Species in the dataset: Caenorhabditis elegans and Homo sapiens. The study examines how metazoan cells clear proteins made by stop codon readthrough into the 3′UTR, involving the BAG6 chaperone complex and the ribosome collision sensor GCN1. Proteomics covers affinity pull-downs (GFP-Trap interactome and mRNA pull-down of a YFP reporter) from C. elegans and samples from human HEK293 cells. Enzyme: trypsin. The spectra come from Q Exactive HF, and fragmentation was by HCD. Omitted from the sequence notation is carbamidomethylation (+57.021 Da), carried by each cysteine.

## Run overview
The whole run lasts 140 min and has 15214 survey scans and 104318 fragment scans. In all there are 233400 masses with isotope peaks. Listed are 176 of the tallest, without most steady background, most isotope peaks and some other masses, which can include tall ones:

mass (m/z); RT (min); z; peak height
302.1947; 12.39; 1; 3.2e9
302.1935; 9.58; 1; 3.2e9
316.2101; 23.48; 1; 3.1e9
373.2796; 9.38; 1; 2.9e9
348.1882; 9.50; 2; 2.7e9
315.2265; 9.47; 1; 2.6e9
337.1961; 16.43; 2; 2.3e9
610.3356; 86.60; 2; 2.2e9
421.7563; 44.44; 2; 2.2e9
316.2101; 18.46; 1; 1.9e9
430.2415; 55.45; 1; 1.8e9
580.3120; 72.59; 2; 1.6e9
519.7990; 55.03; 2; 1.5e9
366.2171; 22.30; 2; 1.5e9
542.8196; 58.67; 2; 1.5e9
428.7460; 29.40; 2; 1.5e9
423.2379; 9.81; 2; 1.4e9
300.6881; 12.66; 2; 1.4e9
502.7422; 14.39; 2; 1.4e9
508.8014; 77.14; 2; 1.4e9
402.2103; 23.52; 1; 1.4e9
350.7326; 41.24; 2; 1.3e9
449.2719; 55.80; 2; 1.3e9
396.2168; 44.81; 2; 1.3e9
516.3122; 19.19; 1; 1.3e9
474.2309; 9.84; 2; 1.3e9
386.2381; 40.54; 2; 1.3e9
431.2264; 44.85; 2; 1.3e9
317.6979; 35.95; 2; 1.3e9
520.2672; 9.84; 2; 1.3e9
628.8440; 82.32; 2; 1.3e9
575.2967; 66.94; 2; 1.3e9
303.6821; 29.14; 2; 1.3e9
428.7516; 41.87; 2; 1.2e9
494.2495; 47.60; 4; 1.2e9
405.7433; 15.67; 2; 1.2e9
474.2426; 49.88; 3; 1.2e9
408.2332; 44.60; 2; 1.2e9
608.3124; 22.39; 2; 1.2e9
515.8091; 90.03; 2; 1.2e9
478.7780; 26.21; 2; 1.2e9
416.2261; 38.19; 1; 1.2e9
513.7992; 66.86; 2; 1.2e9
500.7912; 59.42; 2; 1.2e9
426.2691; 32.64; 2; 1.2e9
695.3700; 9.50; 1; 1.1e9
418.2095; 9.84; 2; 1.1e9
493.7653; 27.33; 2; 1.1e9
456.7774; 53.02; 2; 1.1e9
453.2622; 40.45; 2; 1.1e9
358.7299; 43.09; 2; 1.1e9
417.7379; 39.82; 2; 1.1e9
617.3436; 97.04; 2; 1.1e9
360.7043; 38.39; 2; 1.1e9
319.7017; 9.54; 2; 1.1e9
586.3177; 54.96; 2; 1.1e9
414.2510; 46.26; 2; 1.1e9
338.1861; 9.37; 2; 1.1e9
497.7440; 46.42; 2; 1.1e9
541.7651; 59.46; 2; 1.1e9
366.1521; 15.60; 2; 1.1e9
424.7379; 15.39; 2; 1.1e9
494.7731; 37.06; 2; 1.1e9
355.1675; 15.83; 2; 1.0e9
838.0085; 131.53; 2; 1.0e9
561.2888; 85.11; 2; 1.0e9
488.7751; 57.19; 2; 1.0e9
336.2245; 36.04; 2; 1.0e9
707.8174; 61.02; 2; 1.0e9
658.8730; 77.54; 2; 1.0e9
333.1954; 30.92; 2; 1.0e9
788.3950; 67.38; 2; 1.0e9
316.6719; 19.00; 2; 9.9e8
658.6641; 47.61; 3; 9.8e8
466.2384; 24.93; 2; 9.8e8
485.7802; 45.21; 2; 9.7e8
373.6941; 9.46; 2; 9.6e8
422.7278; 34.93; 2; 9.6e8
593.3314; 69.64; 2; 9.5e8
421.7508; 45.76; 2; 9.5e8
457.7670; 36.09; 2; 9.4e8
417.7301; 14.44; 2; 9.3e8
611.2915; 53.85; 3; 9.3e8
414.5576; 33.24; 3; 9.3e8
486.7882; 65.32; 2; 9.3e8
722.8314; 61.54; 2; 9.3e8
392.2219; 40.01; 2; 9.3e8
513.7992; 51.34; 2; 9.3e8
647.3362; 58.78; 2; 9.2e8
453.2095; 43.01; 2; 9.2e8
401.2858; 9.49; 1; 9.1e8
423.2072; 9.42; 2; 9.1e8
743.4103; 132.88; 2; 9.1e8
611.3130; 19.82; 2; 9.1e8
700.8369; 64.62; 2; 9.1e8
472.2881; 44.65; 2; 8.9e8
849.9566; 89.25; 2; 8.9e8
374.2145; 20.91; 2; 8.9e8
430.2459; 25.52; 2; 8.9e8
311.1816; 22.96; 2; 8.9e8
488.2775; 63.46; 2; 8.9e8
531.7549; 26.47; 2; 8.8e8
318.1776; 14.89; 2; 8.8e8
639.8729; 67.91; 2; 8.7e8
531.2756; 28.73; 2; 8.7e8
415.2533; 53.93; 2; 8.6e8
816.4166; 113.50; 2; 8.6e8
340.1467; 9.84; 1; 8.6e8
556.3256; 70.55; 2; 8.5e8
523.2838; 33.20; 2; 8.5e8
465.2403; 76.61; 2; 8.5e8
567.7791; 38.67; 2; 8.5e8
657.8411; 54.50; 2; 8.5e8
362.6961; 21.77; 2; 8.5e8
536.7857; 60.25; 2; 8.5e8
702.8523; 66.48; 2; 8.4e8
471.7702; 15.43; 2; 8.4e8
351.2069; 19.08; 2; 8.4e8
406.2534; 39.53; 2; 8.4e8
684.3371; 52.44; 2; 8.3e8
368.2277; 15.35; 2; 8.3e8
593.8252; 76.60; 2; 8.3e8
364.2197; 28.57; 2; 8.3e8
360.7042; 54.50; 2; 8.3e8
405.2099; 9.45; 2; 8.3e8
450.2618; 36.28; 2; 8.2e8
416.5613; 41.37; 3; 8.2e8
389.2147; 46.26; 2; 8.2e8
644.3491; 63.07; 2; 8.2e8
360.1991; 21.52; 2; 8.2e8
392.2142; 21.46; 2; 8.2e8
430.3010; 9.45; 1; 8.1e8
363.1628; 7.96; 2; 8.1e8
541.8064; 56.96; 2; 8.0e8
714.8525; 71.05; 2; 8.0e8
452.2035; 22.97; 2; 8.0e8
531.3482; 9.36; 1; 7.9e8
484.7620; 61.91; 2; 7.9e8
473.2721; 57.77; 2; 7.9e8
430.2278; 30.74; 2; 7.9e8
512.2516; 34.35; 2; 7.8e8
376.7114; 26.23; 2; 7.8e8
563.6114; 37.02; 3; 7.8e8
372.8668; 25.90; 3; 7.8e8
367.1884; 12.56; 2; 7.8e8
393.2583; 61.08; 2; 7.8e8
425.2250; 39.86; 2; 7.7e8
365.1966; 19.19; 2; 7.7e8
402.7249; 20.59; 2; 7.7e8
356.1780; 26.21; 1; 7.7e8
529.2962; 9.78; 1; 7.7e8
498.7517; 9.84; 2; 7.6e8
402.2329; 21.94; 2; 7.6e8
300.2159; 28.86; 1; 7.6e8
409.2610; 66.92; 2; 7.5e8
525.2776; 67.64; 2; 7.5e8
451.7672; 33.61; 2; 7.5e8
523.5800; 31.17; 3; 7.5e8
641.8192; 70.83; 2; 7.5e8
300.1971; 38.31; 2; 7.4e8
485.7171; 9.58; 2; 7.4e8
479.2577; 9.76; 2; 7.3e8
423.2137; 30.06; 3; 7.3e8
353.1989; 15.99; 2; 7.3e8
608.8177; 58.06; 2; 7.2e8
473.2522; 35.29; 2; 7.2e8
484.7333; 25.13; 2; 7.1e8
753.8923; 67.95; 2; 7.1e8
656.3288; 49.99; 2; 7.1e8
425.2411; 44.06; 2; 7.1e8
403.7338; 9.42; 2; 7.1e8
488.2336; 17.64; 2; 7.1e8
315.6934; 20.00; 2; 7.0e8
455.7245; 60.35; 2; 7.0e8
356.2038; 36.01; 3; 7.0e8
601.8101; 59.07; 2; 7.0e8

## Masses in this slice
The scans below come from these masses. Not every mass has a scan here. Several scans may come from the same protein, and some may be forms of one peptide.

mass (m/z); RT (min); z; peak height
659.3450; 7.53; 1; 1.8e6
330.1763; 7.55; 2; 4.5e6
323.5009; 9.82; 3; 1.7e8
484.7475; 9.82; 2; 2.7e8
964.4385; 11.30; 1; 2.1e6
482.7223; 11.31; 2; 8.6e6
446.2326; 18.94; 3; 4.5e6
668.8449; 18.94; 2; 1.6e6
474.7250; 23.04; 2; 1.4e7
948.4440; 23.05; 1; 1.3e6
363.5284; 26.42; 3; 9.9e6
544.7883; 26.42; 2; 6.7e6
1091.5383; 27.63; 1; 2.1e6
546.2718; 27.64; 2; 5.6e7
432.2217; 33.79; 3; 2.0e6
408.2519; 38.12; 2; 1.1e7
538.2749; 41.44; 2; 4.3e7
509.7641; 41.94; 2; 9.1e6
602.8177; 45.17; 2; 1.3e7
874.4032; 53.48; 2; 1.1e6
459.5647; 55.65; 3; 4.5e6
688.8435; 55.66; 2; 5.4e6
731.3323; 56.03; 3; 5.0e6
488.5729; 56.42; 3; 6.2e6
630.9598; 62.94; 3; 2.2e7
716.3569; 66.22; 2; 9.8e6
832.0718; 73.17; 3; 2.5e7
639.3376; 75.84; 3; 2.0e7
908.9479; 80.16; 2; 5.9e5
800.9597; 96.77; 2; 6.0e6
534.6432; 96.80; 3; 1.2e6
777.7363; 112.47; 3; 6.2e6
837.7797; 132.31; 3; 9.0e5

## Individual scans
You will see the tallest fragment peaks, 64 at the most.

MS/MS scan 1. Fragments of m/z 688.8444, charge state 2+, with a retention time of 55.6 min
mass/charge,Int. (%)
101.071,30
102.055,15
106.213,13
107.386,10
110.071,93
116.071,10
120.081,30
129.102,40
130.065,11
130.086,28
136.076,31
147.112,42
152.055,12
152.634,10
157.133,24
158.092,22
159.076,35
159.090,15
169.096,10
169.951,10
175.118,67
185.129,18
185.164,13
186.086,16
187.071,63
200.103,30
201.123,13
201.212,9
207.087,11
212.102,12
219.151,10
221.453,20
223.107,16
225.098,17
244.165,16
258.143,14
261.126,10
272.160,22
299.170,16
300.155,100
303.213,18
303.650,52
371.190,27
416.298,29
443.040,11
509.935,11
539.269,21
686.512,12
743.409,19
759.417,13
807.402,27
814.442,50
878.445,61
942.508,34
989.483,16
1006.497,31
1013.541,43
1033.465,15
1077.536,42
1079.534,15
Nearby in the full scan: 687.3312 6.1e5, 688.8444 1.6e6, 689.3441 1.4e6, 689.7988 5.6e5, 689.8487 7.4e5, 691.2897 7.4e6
First choice: DAIAQAEM[Oxidation]DLKR
Reliability: 99%
Fragment ions:
immonium Q 101.071
immonium E 102.055
y1-NH3+ 158.092
a2+ 159.076
y1+ 175.118
b2+ 187.071
a3+ 272.160
b3+ 300.155
y2+ 303.213
b4+ 371.190
y3+ 416.298
y9++ 539.269
y6+ 807.402
y7-CH4SO+ 814.442
y7+ 878.445
y8+ 1006.497
y9-CH4SO+ 1013.541
y9+ 1077.536

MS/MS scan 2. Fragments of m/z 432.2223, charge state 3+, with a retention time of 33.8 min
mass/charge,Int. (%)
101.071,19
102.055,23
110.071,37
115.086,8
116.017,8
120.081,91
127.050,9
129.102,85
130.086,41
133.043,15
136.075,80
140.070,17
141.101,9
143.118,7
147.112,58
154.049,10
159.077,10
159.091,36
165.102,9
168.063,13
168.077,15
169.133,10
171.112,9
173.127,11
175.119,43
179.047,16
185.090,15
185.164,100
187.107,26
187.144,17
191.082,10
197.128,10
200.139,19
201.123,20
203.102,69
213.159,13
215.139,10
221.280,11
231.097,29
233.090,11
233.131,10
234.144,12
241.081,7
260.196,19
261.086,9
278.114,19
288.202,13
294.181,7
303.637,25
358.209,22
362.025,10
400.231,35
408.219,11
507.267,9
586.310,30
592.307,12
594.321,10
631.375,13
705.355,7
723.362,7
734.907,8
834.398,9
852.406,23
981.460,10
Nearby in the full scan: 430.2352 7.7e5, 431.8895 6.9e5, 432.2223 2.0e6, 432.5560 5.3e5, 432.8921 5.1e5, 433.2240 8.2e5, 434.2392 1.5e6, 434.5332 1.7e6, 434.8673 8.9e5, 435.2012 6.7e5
First choice: TTTTNSKREEK
Reliability: 60%
Other candidates: other (40%)
Fragment ions:
immonium E 102.055
y1-H2O+ 129.102
y1-NH3+ 130.086
y1+ 147.112
b2-H2O+ 185.090
b2+ 203.102

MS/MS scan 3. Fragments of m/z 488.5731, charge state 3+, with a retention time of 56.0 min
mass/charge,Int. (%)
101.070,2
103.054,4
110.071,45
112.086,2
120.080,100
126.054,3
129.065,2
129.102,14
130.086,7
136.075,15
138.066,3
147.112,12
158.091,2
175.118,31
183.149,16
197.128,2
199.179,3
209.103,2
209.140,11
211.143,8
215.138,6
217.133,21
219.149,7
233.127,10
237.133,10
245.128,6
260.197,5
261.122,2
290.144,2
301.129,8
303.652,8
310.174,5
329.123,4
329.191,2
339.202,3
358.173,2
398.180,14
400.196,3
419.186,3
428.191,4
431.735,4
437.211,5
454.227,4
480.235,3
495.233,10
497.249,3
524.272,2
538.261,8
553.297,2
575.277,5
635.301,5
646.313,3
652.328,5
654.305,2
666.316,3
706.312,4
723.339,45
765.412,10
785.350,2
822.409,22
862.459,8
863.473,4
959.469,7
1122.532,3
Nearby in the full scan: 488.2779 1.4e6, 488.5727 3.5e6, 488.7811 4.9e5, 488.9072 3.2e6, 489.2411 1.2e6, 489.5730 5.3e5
First choice: FPPYHVGQTFDR
Reliability: 99%
Fragment ions:
immonium Q 101.070
immonium H 110.071
immonium R-NH3 112.086
immonium F 120.080
immonium Y 136.075
y1-NH3+ 158.091
y1+ 175.118
internal HV-CO 209.140
a2+ 217.133
internal HV 237.133
b2+ 245.128
y4-NH3++ 261.122
y2+ 290.144
internal YH 301.129
internal PPY 358.173
internal PYH 398.180
internal YHV 400.196
y3+ 437.211
y8++ 480.235
internal PPYH 495.233
internal PYHV 497.249
y4+ 538.261
y5+ 666.316
y6-NH3+ 706.312
y6+ 723.339
y7+ 822.409
y8+ 959.469
y9+ 1122.532

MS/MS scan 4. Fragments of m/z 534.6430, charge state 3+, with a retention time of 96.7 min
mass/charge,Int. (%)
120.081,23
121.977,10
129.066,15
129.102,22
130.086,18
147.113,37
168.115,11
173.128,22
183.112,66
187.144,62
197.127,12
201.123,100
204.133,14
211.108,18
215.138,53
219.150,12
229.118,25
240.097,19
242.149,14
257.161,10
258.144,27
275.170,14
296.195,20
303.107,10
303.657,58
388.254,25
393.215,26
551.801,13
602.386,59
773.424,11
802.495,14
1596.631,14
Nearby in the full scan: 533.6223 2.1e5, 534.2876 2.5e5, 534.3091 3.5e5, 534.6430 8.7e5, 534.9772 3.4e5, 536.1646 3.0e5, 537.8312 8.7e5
First choice: EVVTLEQTVTLLQK with an M+1 precursor
Reliability: 90%
Fragment ions:
y1-H2O+ 129.102
y1-NH3+ 130.086
y1+ 147.113
a2+ 201.123
b2-H2O+ 211.108
b2+ 229.118
y2-H2O+ 257.161
y2-NH3+ 258.144
y2+ 275.170
y3+ 388.254
y5+ 602.386
y7+ 802.495

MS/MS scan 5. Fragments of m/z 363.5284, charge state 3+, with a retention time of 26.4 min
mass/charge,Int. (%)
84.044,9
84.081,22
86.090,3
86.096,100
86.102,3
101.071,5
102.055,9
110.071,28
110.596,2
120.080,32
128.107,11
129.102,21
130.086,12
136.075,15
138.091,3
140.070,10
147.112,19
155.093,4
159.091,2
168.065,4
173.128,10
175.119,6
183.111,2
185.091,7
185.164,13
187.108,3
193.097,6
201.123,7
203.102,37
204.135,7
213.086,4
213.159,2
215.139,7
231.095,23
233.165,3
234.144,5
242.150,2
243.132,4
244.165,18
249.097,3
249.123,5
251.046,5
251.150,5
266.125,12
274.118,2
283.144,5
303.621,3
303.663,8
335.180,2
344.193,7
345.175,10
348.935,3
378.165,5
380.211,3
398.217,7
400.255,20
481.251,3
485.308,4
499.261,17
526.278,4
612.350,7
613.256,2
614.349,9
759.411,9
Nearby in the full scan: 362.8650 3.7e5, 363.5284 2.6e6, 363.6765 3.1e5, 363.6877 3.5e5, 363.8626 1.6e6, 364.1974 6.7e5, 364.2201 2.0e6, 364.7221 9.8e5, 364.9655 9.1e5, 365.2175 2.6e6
First choice: VTEFLHQSK
Reliability: 99%
Fragment ions:
immonium E-H2O 84.044
immonium K-NH3 84.081
immonium L/I 86.096
immonium Q 101.071
immonium E 102.055
immonium H 110.071
immonium F 120.080
y1-H2O+ 129.102
y1-NH3+ 130.086
y1+ 147.112
a2+ 173.128
b2-H2O+ 183.111
b2+ 201.123
internal TE-CO 203.102
internal TE-H2O 213.086
internal TE 231.095
y2+ 234.144
internal LH 251.150
internal HQ 266.125
y3-H2O+ 344.193
y3-NH3+ 345.175
internal TEF 378.165
y6++ 380.211
internal FLH 398.217
y4-H2O+ 481.251
y4+ 499.261
internal FLHQ 526.278
y5+ 612.350
y6+ 759.411

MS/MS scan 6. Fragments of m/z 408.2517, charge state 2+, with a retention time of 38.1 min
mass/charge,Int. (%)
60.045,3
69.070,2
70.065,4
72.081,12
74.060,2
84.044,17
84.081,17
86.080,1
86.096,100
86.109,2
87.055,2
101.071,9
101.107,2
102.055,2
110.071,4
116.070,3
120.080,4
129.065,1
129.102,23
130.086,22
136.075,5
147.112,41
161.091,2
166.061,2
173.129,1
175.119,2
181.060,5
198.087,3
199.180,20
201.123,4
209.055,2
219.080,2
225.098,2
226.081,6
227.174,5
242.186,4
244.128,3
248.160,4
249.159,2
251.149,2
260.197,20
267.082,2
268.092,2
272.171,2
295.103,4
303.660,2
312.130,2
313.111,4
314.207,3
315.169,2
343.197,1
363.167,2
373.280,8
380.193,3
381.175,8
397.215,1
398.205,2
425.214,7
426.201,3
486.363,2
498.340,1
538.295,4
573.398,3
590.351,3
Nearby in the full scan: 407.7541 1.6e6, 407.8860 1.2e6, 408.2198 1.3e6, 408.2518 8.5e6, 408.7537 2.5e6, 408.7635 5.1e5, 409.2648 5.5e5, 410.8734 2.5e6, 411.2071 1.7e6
First choice: QNSLILK
Reliability: 98%
Fragment ions:
immonium S 60.045
immonium Q-NH3 84.044
immonium K-NH3 84.081
immonium L/I 86.096
immonium N 87.055
a1+ 101.071
immonium K 101.107
y1-H2O+ 129.102
y1-NH3+ 130.086
y1+ 147.112
internal SL-CO 173.129
internal LI-CO 199.180
internal SL 201.123
b2-H2O+ 225.098
b2-NH3+ 226.081
internal LI 227.174
y2-H2O+ 242.186
y2+ 260.197
b3-H2O+ 312.130
b3-NH3+ 313.111
internal SLI 314.207
y3+ 373.280
b4-H2O+ 425.214
b4-NH3+ 426.201
y4+ 486.363
b5-H2O+ 538.295
y5+ 573.398

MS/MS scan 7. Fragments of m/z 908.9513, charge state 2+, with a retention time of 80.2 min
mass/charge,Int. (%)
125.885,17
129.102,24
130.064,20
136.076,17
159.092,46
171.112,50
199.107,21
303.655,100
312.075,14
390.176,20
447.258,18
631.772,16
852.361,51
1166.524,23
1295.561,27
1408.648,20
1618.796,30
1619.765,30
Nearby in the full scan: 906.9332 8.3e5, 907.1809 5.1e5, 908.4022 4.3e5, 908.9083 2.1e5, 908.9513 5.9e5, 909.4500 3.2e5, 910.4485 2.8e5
First choice: TPPLLENSLPQ[Deamidated]CYQR
Reliability: 50%
Other candidates: TPPLLENSLPQCYQ[Deamidated]R (40%); other (10%)
These differ only in where the modification sits.
Fragment ions, taking the likeliest candidate:
immonium Y 136.076
a2+ 171.112
b2+ 199.107
y6+ 852.361
y9+ 1166.524
y10+ 1295.561
y11+ 1408.648
y13+ 1618.796

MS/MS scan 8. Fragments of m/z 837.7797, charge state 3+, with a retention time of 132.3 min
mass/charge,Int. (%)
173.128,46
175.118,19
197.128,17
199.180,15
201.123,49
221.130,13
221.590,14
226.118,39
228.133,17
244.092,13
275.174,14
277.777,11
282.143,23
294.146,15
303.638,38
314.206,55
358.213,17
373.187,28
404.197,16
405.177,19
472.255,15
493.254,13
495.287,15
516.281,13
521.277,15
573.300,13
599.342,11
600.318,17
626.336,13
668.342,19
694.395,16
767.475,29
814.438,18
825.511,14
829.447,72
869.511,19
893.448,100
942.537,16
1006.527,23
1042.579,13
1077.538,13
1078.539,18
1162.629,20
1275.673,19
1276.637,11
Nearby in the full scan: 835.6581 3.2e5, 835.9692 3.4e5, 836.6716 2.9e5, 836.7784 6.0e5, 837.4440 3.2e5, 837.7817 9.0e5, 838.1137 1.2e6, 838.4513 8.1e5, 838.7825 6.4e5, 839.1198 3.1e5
First choice: SLLMAGAVASSTFLGVIPQFVQM[Oxidation]K
Reliability: 90%
Fragment ions:
a2+ 173.128
b2+ 201.123
internal PQ 226.118
internal VQ 228.133
y2+ 294.146
b3+ 314.206
internal LLM 358.213
internal PQF 373.187
y3-NH3+ 405.177
internal PQFV 472.255
b5+ 516.281
y4+ 521.277
b6+ 573.300
b7-H2O+ 626.336
y5+ 668.342
b9+ 814.438
y7-CH4SO+ 829.447
y7+ 893.448
y8-CH4SO+ 942.537
y8+ 1006.527
y10+ 1162.629

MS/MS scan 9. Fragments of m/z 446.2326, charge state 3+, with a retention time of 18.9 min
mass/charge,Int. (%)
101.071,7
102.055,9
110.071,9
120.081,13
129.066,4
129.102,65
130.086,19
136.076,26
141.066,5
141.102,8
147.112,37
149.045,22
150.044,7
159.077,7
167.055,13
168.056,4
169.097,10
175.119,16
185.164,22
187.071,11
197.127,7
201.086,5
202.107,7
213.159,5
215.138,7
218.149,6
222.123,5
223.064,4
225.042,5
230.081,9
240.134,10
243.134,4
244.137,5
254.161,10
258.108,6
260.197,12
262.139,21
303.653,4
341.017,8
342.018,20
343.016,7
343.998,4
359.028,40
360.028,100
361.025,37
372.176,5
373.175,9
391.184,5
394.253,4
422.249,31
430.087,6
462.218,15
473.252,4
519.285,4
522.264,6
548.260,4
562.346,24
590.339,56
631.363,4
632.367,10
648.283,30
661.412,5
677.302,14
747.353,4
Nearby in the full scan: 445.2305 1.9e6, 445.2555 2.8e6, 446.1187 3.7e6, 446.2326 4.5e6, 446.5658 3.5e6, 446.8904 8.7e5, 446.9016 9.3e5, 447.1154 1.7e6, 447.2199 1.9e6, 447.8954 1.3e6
First choice: PRPAPAVGEAEDK
Reliability: 99%
Fragment ions:
immonium E 102.055
y1-H2O+ 129.102
y1-NH3+ 130.086
y1+ 147.112
internal APA 240.134
b2+ 254.161
internal GEA 258.108
y2+ 262.139
y3-H2O+ 373.175
y3+ 391.184
a4+ 394.253
b4+ 422.249
y4+ 462.218
a6+ 562.346
b6+ 590.339
y6+ 648.283
y7+ 747.353

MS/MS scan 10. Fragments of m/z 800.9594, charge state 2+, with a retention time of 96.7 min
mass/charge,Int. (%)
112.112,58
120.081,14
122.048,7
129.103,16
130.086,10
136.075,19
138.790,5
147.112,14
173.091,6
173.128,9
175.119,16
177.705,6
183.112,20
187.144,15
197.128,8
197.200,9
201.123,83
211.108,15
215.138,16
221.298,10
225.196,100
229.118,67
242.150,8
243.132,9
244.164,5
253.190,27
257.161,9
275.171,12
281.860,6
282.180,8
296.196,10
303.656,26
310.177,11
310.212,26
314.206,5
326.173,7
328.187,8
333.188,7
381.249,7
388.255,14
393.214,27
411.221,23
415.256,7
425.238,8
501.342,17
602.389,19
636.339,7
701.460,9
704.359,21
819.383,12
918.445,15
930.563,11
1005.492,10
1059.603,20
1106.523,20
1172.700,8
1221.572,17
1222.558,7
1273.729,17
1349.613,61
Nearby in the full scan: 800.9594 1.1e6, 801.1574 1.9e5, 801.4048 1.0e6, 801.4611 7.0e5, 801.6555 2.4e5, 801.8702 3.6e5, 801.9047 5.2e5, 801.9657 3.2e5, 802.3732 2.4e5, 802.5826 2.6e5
First choice: EVVTLEQTVTLLQK
Reliability: 99%
Fragment ions:
y1-H2O+ 129.103
y1-NH3+ 130.086
y1+ 147.112
a2+ 201.123
b2-H2O+ 211.108
b2+ 229.118
y2-H2O+ 257.161
y2+ 275.171
internal VTL-H2O 296.196
b3-H2O+ 310.177
internal VTL 314.206
b3+ 328.187
y3+ 388.255
b4-H2O+ 411.221
internal TVTL 415.256
y4+ 501.342
y5+ 602.389
y6+ 701.460
y8+ 930.563
y9+ 1059.603
y10+ 1172.700
y11+ 1273.729

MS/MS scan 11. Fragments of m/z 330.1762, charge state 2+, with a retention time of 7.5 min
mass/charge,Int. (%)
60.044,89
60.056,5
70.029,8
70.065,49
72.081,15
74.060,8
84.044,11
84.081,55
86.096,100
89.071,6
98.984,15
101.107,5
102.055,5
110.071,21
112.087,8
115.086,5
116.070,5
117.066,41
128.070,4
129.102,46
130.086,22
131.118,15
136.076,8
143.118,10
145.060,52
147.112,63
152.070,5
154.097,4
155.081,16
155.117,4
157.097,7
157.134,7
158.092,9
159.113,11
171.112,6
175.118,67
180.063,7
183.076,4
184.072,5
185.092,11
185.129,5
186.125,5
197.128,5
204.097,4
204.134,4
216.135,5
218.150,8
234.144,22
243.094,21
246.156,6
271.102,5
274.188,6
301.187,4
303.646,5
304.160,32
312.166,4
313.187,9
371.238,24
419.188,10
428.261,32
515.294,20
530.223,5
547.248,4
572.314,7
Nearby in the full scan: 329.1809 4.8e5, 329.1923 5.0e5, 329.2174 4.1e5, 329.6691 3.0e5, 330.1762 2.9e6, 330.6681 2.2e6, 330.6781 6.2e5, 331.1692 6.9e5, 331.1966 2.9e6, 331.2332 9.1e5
First choice: SGSGPVR
Reliability: 99%
Fragment ions:
a1+ 60.044
immonium P 70.065
immonium V 72.081
immonium R-NH3 112.087
a2+ 117.066
b2+ 145.060
y1-NH3+ 158.092
y1+ 175.118
a3+ 204.097
b4-H2O+ 271.102
y2+ 274.188
y3+ 371.238
y4+ 428.261
y5+ 515.294
y6+ 572.314

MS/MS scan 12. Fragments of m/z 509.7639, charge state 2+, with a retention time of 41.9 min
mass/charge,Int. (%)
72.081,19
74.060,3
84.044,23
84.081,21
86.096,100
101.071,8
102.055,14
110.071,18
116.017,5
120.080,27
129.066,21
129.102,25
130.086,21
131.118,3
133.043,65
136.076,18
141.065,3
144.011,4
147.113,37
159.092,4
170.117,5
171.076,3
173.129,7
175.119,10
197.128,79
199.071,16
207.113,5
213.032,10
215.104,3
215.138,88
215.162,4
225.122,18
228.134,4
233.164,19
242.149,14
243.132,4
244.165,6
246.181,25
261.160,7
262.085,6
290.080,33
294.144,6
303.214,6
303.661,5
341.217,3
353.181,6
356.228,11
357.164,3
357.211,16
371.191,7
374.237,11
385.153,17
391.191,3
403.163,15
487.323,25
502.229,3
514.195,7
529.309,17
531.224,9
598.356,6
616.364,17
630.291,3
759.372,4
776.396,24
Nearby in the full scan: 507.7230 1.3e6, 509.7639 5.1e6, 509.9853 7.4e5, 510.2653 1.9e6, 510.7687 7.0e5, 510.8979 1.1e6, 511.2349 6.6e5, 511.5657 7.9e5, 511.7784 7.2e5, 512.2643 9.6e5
First choice: EICELQVK
Reliability: 99%
Fragment ions:
immonium V 72.081
immonium E-H2O 84.044
immonium K-NH3 84.081
immonium L/I 86.096
immonium Q 101.071
a1+ 102.055
y1-H2O+ 129.102
y1-NH3+ 130.086
immonium C(cam) 133.043
y1+ 147.113
a2+ 215.138
b2-H2O+ 225.122
internal QV 228.134
internal LQ 242.149
b2+ 243.132
y4++ 244.165
y2+ 246.181
internal CE-CO 262.085
internal CE 290.080
internal LQV 341.217
internal ELQ-H2O 353.181
y3-H2O+ 356.228
y3-NH3+ 357.211
internal ELQ 371.191
y3+ 374.237
b3-H2O+ 385.153
b3+ 403.163
y4+ 487.323
b4-H2O+ 514.195
internal CELQ 531.224
y5-H2O+ 598.356
y5+ 616.364
y6-NH3+ 759.372
y6+ 776.396

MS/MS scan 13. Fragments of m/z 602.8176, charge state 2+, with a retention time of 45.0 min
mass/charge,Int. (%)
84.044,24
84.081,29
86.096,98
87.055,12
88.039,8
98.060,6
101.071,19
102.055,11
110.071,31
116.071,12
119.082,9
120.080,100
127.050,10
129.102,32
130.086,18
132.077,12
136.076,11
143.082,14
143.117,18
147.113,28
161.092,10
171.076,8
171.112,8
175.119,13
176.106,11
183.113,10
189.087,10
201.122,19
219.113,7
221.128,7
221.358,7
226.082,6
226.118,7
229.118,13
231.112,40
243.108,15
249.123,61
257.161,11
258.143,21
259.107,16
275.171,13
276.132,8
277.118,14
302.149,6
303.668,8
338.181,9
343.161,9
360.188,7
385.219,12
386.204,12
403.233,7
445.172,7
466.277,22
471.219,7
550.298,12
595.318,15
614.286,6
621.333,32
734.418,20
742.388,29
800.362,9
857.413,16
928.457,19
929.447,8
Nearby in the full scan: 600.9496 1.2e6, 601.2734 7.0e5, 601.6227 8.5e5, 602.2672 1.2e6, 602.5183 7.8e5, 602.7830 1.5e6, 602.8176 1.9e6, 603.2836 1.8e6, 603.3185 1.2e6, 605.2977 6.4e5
First choice: LDNQLAFQQK
Reliability: 99%
Fragment ions:
immonium Q-NH3 84.044
immonium K-NH3 84.081
immonium L/I 86.096
immonium N 87.055
immonium D 88.039
immonium Q 101.071
immonium F 120.080
y1-H2O+ 129.102
y1-NH3+ 130.086
y1+ 147.113
a2+ 201.122
b2+ 229.118
y2-H2O+ 257.161
y2-NH3+ 258.143
y2+ 275.171
b3+ 343.161
y3-H2O+ 385.219
y3-NH3+ 386.204
y3+ 403.233
b4+ 471.219
y4+ 550.298
y5+ 621.333
y6+ 734.418

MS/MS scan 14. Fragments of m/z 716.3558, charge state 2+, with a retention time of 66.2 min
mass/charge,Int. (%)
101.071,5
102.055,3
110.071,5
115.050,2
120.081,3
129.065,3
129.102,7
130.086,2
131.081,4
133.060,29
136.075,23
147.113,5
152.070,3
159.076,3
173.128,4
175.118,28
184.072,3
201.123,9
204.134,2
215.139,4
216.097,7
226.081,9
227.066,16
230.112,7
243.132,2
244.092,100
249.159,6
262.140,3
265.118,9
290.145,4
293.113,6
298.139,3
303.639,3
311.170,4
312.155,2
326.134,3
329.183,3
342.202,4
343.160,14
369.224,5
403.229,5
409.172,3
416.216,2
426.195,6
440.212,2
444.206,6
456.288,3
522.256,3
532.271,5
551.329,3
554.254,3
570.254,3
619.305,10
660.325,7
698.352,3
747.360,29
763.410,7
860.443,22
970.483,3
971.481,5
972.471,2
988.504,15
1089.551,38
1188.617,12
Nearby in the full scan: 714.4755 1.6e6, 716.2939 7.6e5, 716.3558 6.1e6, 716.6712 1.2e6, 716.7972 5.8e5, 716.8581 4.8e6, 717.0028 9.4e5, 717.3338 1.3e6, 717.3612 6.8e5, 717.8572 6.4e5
First choice: DQVTQLSQELDR
Reliability: 99%
Fragment ions:
immonium Q 101.071
immonium E 102.055
internal VT-CO 173.128
y1+ 175.118
internal VT 201.123
internal EL-CO 215.139
a2+ 216.097
b2-H2O+ 226.081
b2-NH3+ 227.066
internal TQ 230.112
internal EL 243.132
b2+ 244.092
y2+ 290.145
internal QVT-H2O 311.170
b3-NH3+ 326.134
internal QVT 329.183
b3+ 343.160
y3+ 403.229
a4+ 416.216
b4-H2O+ 426.195
b4+ 444.206
y4+ 532.271
b5-H2O+ 554.254
y5+ 660.325
y6+ 747.360
y7+ 860.443
y8-H2O+ 970.483
y8-NH3+ 971.481
y8+ 988.504
y9+ 1089.551
y10+ 1188.617

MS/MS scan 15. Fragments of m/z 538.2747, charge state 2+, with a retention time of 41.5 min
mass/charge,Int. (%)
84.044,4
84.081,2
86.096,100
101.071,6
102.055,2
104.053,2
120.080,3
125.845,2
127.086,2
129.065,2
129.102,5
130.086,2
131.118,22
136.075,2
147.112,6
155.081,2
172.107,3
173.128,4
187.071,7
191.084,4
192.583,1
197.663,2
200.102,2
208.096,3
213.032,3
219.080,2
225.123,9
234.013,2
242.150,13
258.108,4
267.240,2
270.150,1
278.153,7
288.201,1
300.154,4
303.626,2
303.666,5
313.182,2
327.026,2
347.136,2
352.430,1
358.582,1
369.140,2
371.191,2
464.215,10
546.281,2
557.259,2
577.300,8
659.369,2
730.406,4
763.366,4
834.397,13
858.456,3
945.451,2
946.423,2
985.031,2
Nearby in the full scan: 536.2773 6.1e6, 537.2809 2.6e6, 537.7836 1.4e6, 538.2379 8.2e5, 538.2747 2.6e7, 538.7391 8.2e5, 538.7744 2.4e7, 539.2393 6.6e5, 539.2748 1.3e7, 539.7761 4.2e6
First choice: IQAGEIGEMK
Reliability: 99%
Fragment ions:
immonium E-H2O 84.044
immonium K-NH3 84.081
immonium L/I 86.096
immonium Q 101.071
immonium E 102.055
immonium M 104.053
internal AG 129.065
y1-H2O+ 129.102
y1-NH3+ 130.086
y1+ 147.112
internal QA-CO 172.107
internal GE 187.071
internal QA 200.102
b2-NH3+ 225.123
b2+ 242.150
internal AGE 258.108
y2+ 278.153
internal GEI 300.154
b3+ 313.182
internal AGEI 371.191
y4+ 464.215
y5+ 577.300
y7+ 763.366
y8+ 834.397

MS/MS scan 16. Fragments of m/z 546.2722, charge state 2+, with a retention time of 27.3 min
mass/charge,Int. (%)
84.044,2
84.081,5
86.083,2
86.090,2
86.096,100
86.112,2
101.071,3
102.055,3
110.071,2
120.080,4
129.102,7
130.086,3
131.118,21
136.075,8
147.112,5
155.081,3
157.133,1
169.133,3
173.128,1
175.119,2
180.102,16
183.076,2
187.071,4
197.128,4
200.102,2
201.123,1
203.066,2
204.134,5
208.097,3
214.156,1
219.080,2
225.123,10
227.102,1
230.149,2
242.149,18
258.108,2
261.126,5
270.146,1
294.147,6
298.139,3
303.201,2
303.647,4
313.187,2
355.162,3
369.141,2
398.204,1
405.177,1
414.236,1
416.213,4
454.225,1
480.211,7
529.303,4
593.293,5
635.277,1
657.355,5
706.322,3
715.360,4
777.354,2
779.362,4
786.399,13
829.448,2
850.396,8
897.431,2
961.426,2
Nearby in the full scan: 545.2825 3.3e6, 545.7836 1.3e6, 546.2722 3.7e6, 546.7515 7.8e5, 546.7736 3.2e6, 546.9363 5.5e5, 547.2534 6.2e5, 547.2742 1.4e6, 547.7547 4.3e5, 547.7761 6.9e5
Against scan 15, the neutral mass is about 15.99 Da heavier. The peaks in common include that scan's b2+, b3+ and y1+. Shifted by that mass: that scan's y2+ to 294.147, y4+ to 480.211, y5+ to 593.293, y7+ to 779.362, y8+ to 850.396.
First choice: IQAGEIGEM[Oxidation]K
Reliability: 99%
Fragment ions:
immonium E-H2O 84.044
immonium K-NH3 84.081
immonium L/I 86.096
immonium Q 101.071
immonium E 102.055
y1-H2O+ 129.102
y1-NH3+ 130.086
y1+ 147.112
internal GE 187.071
internal QA 200.102
a2+ 214.156
b2-NH3+ 225.123
y2-CH4SO+ 230.149
b2+ 242.149
internal AGE 258.108
y2+ 294.147
b3+ 313.187
y3-H2O+ 405.177
y4-CH4SO+ 416.213
y4+ 480.211
y5+ 593.293
y7-CH4SO+ 715.360
y7+ 779.362
y8-CH4SO+ 786.399
y8+ 850.396
y9-NH3+ 961.426

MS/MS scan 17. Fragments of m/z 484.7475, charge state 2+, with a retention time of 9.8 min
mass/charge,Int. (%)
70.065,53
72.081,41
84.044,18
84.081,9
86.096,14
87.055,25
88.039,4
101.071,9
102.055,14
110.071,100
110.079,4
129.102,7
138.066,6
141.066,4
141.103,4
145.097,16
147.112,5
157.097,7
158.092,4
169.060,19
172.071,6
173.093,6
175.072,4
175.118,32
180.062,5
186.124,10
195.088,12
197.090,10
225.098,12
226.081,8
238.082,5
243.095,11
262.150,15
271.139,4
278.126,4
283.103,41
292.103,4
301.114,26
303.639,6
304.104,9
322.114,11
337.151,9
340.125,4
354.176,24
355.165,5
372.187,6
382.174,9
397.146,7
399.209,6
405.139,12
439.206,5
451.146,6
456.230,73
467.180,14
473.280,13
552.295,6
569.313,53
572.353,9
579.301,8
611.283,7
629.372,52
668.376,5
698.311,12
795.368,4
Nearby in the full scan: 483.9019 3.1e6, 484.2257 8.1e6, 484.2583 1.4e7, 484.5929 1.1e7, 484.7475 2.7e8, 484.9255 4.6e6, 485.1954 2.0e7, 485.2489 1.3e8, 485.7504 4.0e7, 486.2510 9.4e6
First choice: EGNVLGHSR
Reliability: 99%
Fragment ions:
immonium V 72.081
immonium E-H2O 84.044
immonium L/I 86.096
immonium N 87.055
a1+ 102.055
immonium H 110.071
y1-NH3+ 158.092
b2-H2O+ 169.060
internal GN 172.071
y1+ 175.118
internal GH 195.088
internal HS 225.098
y2+ 262.150
internal GNV 271.139
b3-H2O+ 283.103
b3+ 301.114
b7++ 354.176
b4-H2O+ 382.174
y3+ 399.209
y4-NH3+ 439.206
y4+ 456.230
y5+ 569.313
y6+ 668.376

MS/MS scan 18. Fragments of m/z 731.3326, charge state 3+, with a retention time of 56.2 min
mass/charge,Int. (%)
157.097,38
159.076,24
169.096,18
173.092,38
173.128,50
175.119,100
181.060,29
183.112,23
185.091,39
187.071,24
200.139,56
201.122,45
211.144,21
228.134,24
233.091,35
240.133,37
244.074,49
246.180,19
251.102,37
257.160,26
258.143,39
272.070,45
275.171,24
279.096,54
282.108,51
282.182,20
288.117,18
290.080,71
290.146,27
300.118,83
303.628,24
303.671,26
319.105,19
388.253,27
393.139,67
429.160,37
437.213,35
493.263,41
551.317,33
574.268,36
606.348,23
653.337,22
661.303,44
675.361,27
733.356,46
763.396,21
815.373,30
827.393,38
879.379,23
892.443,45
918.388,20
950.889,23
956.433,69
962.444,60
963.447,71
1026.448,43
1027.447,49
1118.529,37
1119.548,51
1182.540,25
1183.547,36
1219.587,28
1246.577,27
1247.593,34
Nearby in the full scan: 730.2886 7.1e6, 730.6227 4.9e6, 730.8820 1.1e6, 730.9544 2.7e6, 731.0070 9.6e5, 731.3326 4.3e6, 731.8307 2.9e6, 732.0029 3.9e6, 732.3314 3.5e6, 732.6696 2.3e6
First choice: SSN[Deamidated]RERYDNLEM[Oxidation]EYLQK
Reliability: 40%
Other candidates: SSNRERYDN[Deamidated]LEM[Oxidation]EYLQK (30%); other (30%)
Fragment ions, taking the likeliest candidate:
y2-H2O+ 257.160
y2-NH3+ 258.143
y2+ 275.171
y3+ 388.253
y4+ 551.317
y6-CH4SO+ 763.396
y6+ 827.393
y7+ 956.433

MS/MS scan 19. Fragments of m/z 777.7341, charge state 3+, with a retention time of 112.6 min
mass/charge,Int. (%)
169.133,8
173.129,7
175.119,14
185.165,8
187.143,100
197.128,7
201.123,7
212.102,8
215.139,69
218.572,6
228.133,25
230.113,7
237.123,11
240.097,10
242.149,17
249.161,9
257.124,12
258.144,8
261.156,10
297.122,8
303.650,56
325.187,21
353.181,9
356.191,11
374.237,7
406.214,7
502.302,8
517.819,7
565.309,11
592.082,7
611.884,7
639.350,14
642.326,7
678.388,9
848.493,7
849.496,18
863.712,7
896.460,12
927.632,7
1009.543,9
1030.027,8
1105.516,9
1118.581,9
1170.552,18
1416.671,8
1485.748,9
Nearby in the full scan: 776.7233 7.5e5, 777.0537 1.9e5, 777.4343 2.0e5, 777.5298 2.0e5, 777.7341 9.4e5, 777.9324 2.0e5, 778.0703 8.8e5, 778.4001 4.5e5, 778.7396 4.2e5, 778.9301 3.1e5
First choice: TLVQQ[Deamidated]LYTTLCIEQHQLNK
Reliability: 20%
Other candidates: TLVQ[Deamidated]QLYTTLCIEQHQLNK (15%); TLVQQLYTTLCIEQ[Deamidated]HQLNK (15%); other (50%)
These differ only in where the modification sits.
Fragment ions, taking the likeliest candidate:
a2+ 187.143
b2-H2O+ 197.128
b2+ 215.139
y2+ 261.156
internal QLN 356.191
y3+ 374.237
y4+ 502.302
y5+ 639.350
y7+ 896.460
y8+ 1009.543

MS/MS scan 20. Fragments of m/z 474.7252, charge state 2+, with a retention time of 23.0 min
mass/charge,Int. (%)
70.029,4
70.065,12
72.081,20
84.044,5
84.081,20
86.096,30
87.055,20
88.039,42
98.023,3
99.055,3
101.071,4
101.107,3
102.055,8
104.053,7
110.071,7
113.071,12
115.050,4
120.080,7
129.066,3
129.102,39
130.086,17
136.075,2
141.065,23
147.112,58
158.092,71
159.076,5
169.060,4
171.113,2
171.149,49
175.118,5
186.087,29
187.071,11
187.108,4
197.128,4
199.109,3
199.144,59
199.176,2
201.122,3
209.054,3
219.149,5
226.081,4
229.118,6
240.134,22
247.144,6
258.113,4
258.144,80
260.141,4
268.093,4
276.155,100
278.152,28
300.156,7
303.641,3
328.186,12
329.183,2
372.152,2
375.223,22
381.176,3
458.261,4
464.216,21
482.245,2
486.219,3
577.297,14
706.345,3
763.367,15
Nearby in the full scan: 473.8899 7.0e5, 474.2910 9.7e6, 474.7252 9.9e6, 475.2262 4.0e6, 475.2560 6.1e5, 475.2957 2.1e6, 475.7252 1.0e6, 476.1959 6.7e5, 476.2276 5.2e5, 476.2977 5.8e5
First choice: NAGEIGEMK
Reliability: 99%
Fragment ions:
immonium E-H2O 84.044
immonium K-NH3 84.081
immonium L/I 86.096
a1+ 87.055
immonium K 101.107
immonium E 102.055
immonium M 104.053
y1-H2O+ 129.102
y1-NH3+ 130.086
y1+ 147.112
a2+ 158.092
b2-NH3+ 169.060
b2+ 186.087
b3-NH3+ 226.081
y2-H2O+ 260.141
y2+ 278.152
internal GEI 300.156
b4+ 372.152
y4+ 464.216
y5+ 577.297
y6+ 706.345
y7+ 763.367

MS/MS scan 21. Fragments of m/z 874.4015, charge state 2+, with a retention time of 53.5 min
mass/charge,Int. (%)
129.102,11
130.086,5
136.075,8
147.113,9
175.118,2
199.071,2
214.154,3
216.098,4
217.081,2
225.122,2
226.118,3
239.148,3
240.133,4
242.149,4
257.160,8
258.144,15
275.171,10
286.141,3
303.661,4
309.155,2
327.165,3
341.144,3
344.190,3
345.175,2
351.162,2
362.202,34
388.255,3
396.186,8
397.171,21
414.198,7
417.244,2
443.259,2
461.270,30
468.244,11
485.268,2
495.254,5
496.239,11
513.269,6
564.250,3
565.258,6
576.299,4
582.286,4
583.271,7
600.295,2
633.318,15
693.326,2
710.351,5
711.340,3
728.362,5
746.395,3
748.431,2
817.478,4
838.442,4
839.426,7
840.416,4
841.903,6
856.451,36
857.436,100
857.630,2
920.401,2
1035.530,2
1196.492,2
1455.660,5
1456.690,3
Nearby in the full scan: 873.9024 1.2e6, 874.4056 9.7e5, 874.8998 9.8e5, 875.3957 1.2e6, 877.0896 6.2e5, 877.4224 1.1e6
First choice: ERYDNLEM[Oxidation]EYLQK with an M+1 precursor
Reliability: 99%
Fragment ions:
y1-H2O+ 129.102
y1-NH3+ 130.086
immonium Y 136.075
y1+ 147.113
y2-H2O+ 257.160
y2-NH3+ 258.144
y2+ 275.171
y3+ 388.255
b6++ 396.186
y6++ 414.198
b4+ 564.250
b4+ M+1 565.258
y9-H2O++ 583.271
precursor-CH4SO++ 841.903
b7+ 920.401
b9+ 1196.492

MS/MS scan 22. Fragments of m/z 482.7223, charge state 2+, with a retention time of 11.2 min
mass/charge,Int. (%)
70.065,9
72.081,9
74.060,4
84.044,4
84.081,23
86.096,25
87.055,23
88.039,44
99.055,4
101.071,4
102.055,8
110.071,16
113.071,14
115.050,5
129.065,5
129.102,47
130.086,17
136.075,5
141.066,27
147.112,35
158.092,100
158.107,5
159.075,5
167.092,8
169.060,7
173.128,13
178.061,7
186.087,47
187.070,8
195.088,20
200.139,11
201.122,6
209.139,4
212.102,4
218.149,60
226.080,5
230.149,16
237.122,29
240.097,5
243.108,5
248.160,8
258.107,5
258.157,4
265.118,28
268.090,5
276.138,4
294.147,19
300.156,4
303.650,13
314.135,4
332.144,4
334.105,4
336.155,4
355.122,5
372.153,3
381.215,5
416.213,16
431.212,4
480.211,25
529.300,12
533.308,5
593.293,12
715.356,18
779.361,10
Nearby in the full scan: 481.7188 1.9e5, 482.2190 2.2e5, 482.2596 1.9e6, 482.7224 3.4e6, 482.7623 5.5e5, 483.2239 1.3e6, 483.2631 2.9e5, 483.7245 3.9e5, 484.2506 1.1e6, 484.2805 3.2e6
Against scan 20, the neutral mass is about 15.99 Da heavier. The peaks in common include that scan's b2+, b4+ and y1+. Moved by the same mass: scan 20's y2+ to 294.147, y4+ to 480.211, y5+ to 593.293, y7+ to 779.361.
First choice: NAGEIGEM[Oxidation]K
Reliability: 99%
Fragment ions:
immonium E-H2O 84.044
immonium K-NH3 84.081
immonium L/I 86.096
a1+ 87.055
immonium E 102.055
y1-H2O+ 129.102
y1-NH3+ 130.086
y1+ 147.112
a2+ 158.092
b2-NH3+ 169.060
b2+ 186.087
b3-NH3+ 226.080
y2-CH4SO+ 230.149
internal AGE-H2O 240.097
b3+ 243.108
internal AGE 258.107
y2-H2O+ 276.138
y2+ 294.147
internal GEI 300.156
internal GEM[Oxidation] 334.105
b4-NH3+ 355.122
b4+ 372.153
y4-CH4SO+ 416.213
y4+ 480.211
y5-CH4SO+ 529.300
y5+ 593.293
y7-CH4SO+ 715.356
y7+ 779.361

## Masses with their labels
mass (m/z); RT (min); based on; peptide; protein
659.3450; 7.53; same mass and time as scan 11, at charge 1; SGSGPVR; NPM3
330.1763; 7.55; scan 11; SGSGPVR; NPM3
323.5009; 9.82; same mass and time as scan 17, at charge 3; EGNVLGHSR; SFXN4
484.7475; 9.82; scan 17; EGNVLGHSR; SFXN4
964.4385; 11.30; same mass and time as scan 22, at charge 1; NAGEIGEM[Oxidation]K; a variant or close relative of YBX3
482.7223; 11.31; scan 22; NAGEIGEM[Oxidation]K; a variant or close relative of YBX3
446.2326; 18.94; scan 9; PRPAPAVGEAEDK; YBX3
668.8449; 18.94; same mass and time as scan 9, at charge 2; PRPAPAVGEAEDK; YBX3
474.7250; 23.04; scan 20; NAGEIGEMK; a variant or close relative of YBX3
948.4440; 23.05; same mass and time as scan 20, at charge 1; NAGEIGEMK; a variant or close relative of YBX3
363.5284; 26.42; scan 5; VTEFLHQSK; PIBF1
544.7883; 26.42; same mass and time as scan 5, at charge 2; VTEFLHQSK; PIBF1
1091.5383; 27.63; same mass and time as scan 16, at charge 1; IQAGEIGEM[Oxidation]K; YBX3
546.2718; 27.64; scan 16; IQAGEIGEM[Oxidation]K; YBX3
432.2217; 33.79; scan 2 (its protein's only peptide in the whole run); TTTTNSKREEK (uncertain); CD274, if the peptide is right (rests on one peptide)
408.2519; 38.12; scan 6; QNSLILK; PIBF1 (or a close relative)
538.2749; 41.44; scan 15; IQAGEIGEMK; YBX3
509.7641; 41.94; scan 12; EICELQVK; PIBF1
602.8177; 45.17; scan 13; LDNQLAFQQK; PIBF1
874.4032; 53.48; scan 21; ERYDNLEM[Oxidation]EYLQK with an M+1 precursor; NUP133
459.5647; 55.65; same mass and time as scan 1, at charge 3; DAIAQAEM[Oxidation]DLKR; MCU
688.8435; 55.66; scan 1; DAIAQAEM[Oxidation]DLKR; MCU
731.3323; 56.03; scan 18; SSN[Deamidated]RERYDNLEM[Oxidation]EYLQK (only a guess); NUP133, if the peptide is right
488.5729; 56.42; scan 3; FPPYHVGQTFDR; YBX3
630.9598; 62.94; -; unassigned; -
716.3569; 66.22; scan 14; DQVTQLSQELDR; PIBF1
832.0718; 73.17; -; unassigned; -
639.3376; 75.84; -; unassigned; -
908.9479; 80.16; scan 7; TPPLLENSLPQ[Deamidated]CYQR (site uncertain); SLC30A7
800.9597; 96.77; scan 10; EVVTLEQTVTLLQK; PIBF1
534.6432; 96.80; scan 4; EVVTLEQTVTLLQK with an M+1 precursor; PIBF1
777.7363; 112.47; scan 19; TLVQQ[Deamidated]LYTTLCIEQHQLNK (only a guess); MCU, if the peptide is right
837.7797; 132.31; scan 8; SLLMAGAVASSTFLGVIPQFVQM[Oxidation]K; SFXN4

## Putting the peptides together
- Scans 3, 9, 15, 16, 20 and 22: 4 peptides of Y-box-binding protein 3 (YBX3, P16989, Homo sapiens) or of its close relatives.
- Scans 4, 5, 6, 10, 12, 13 and 14: 6 peptides of Progesterone-induced-blocking factor 1 (PIBF1, Q8WXW3, Homo sapiens). These scans cover residues 106-115, 197-204, 305-318, 453-461, 590-596 and 603-614 of its 757 residues. 1 of the peptides could also come from a close relative.
- Scans 8 and 17: 2 peptides of Sideroflexin-4 (SFXN4, Q6P4A7, Homo sapiens). These scans cover residues 165-188 and 231-239 of its 337 residues.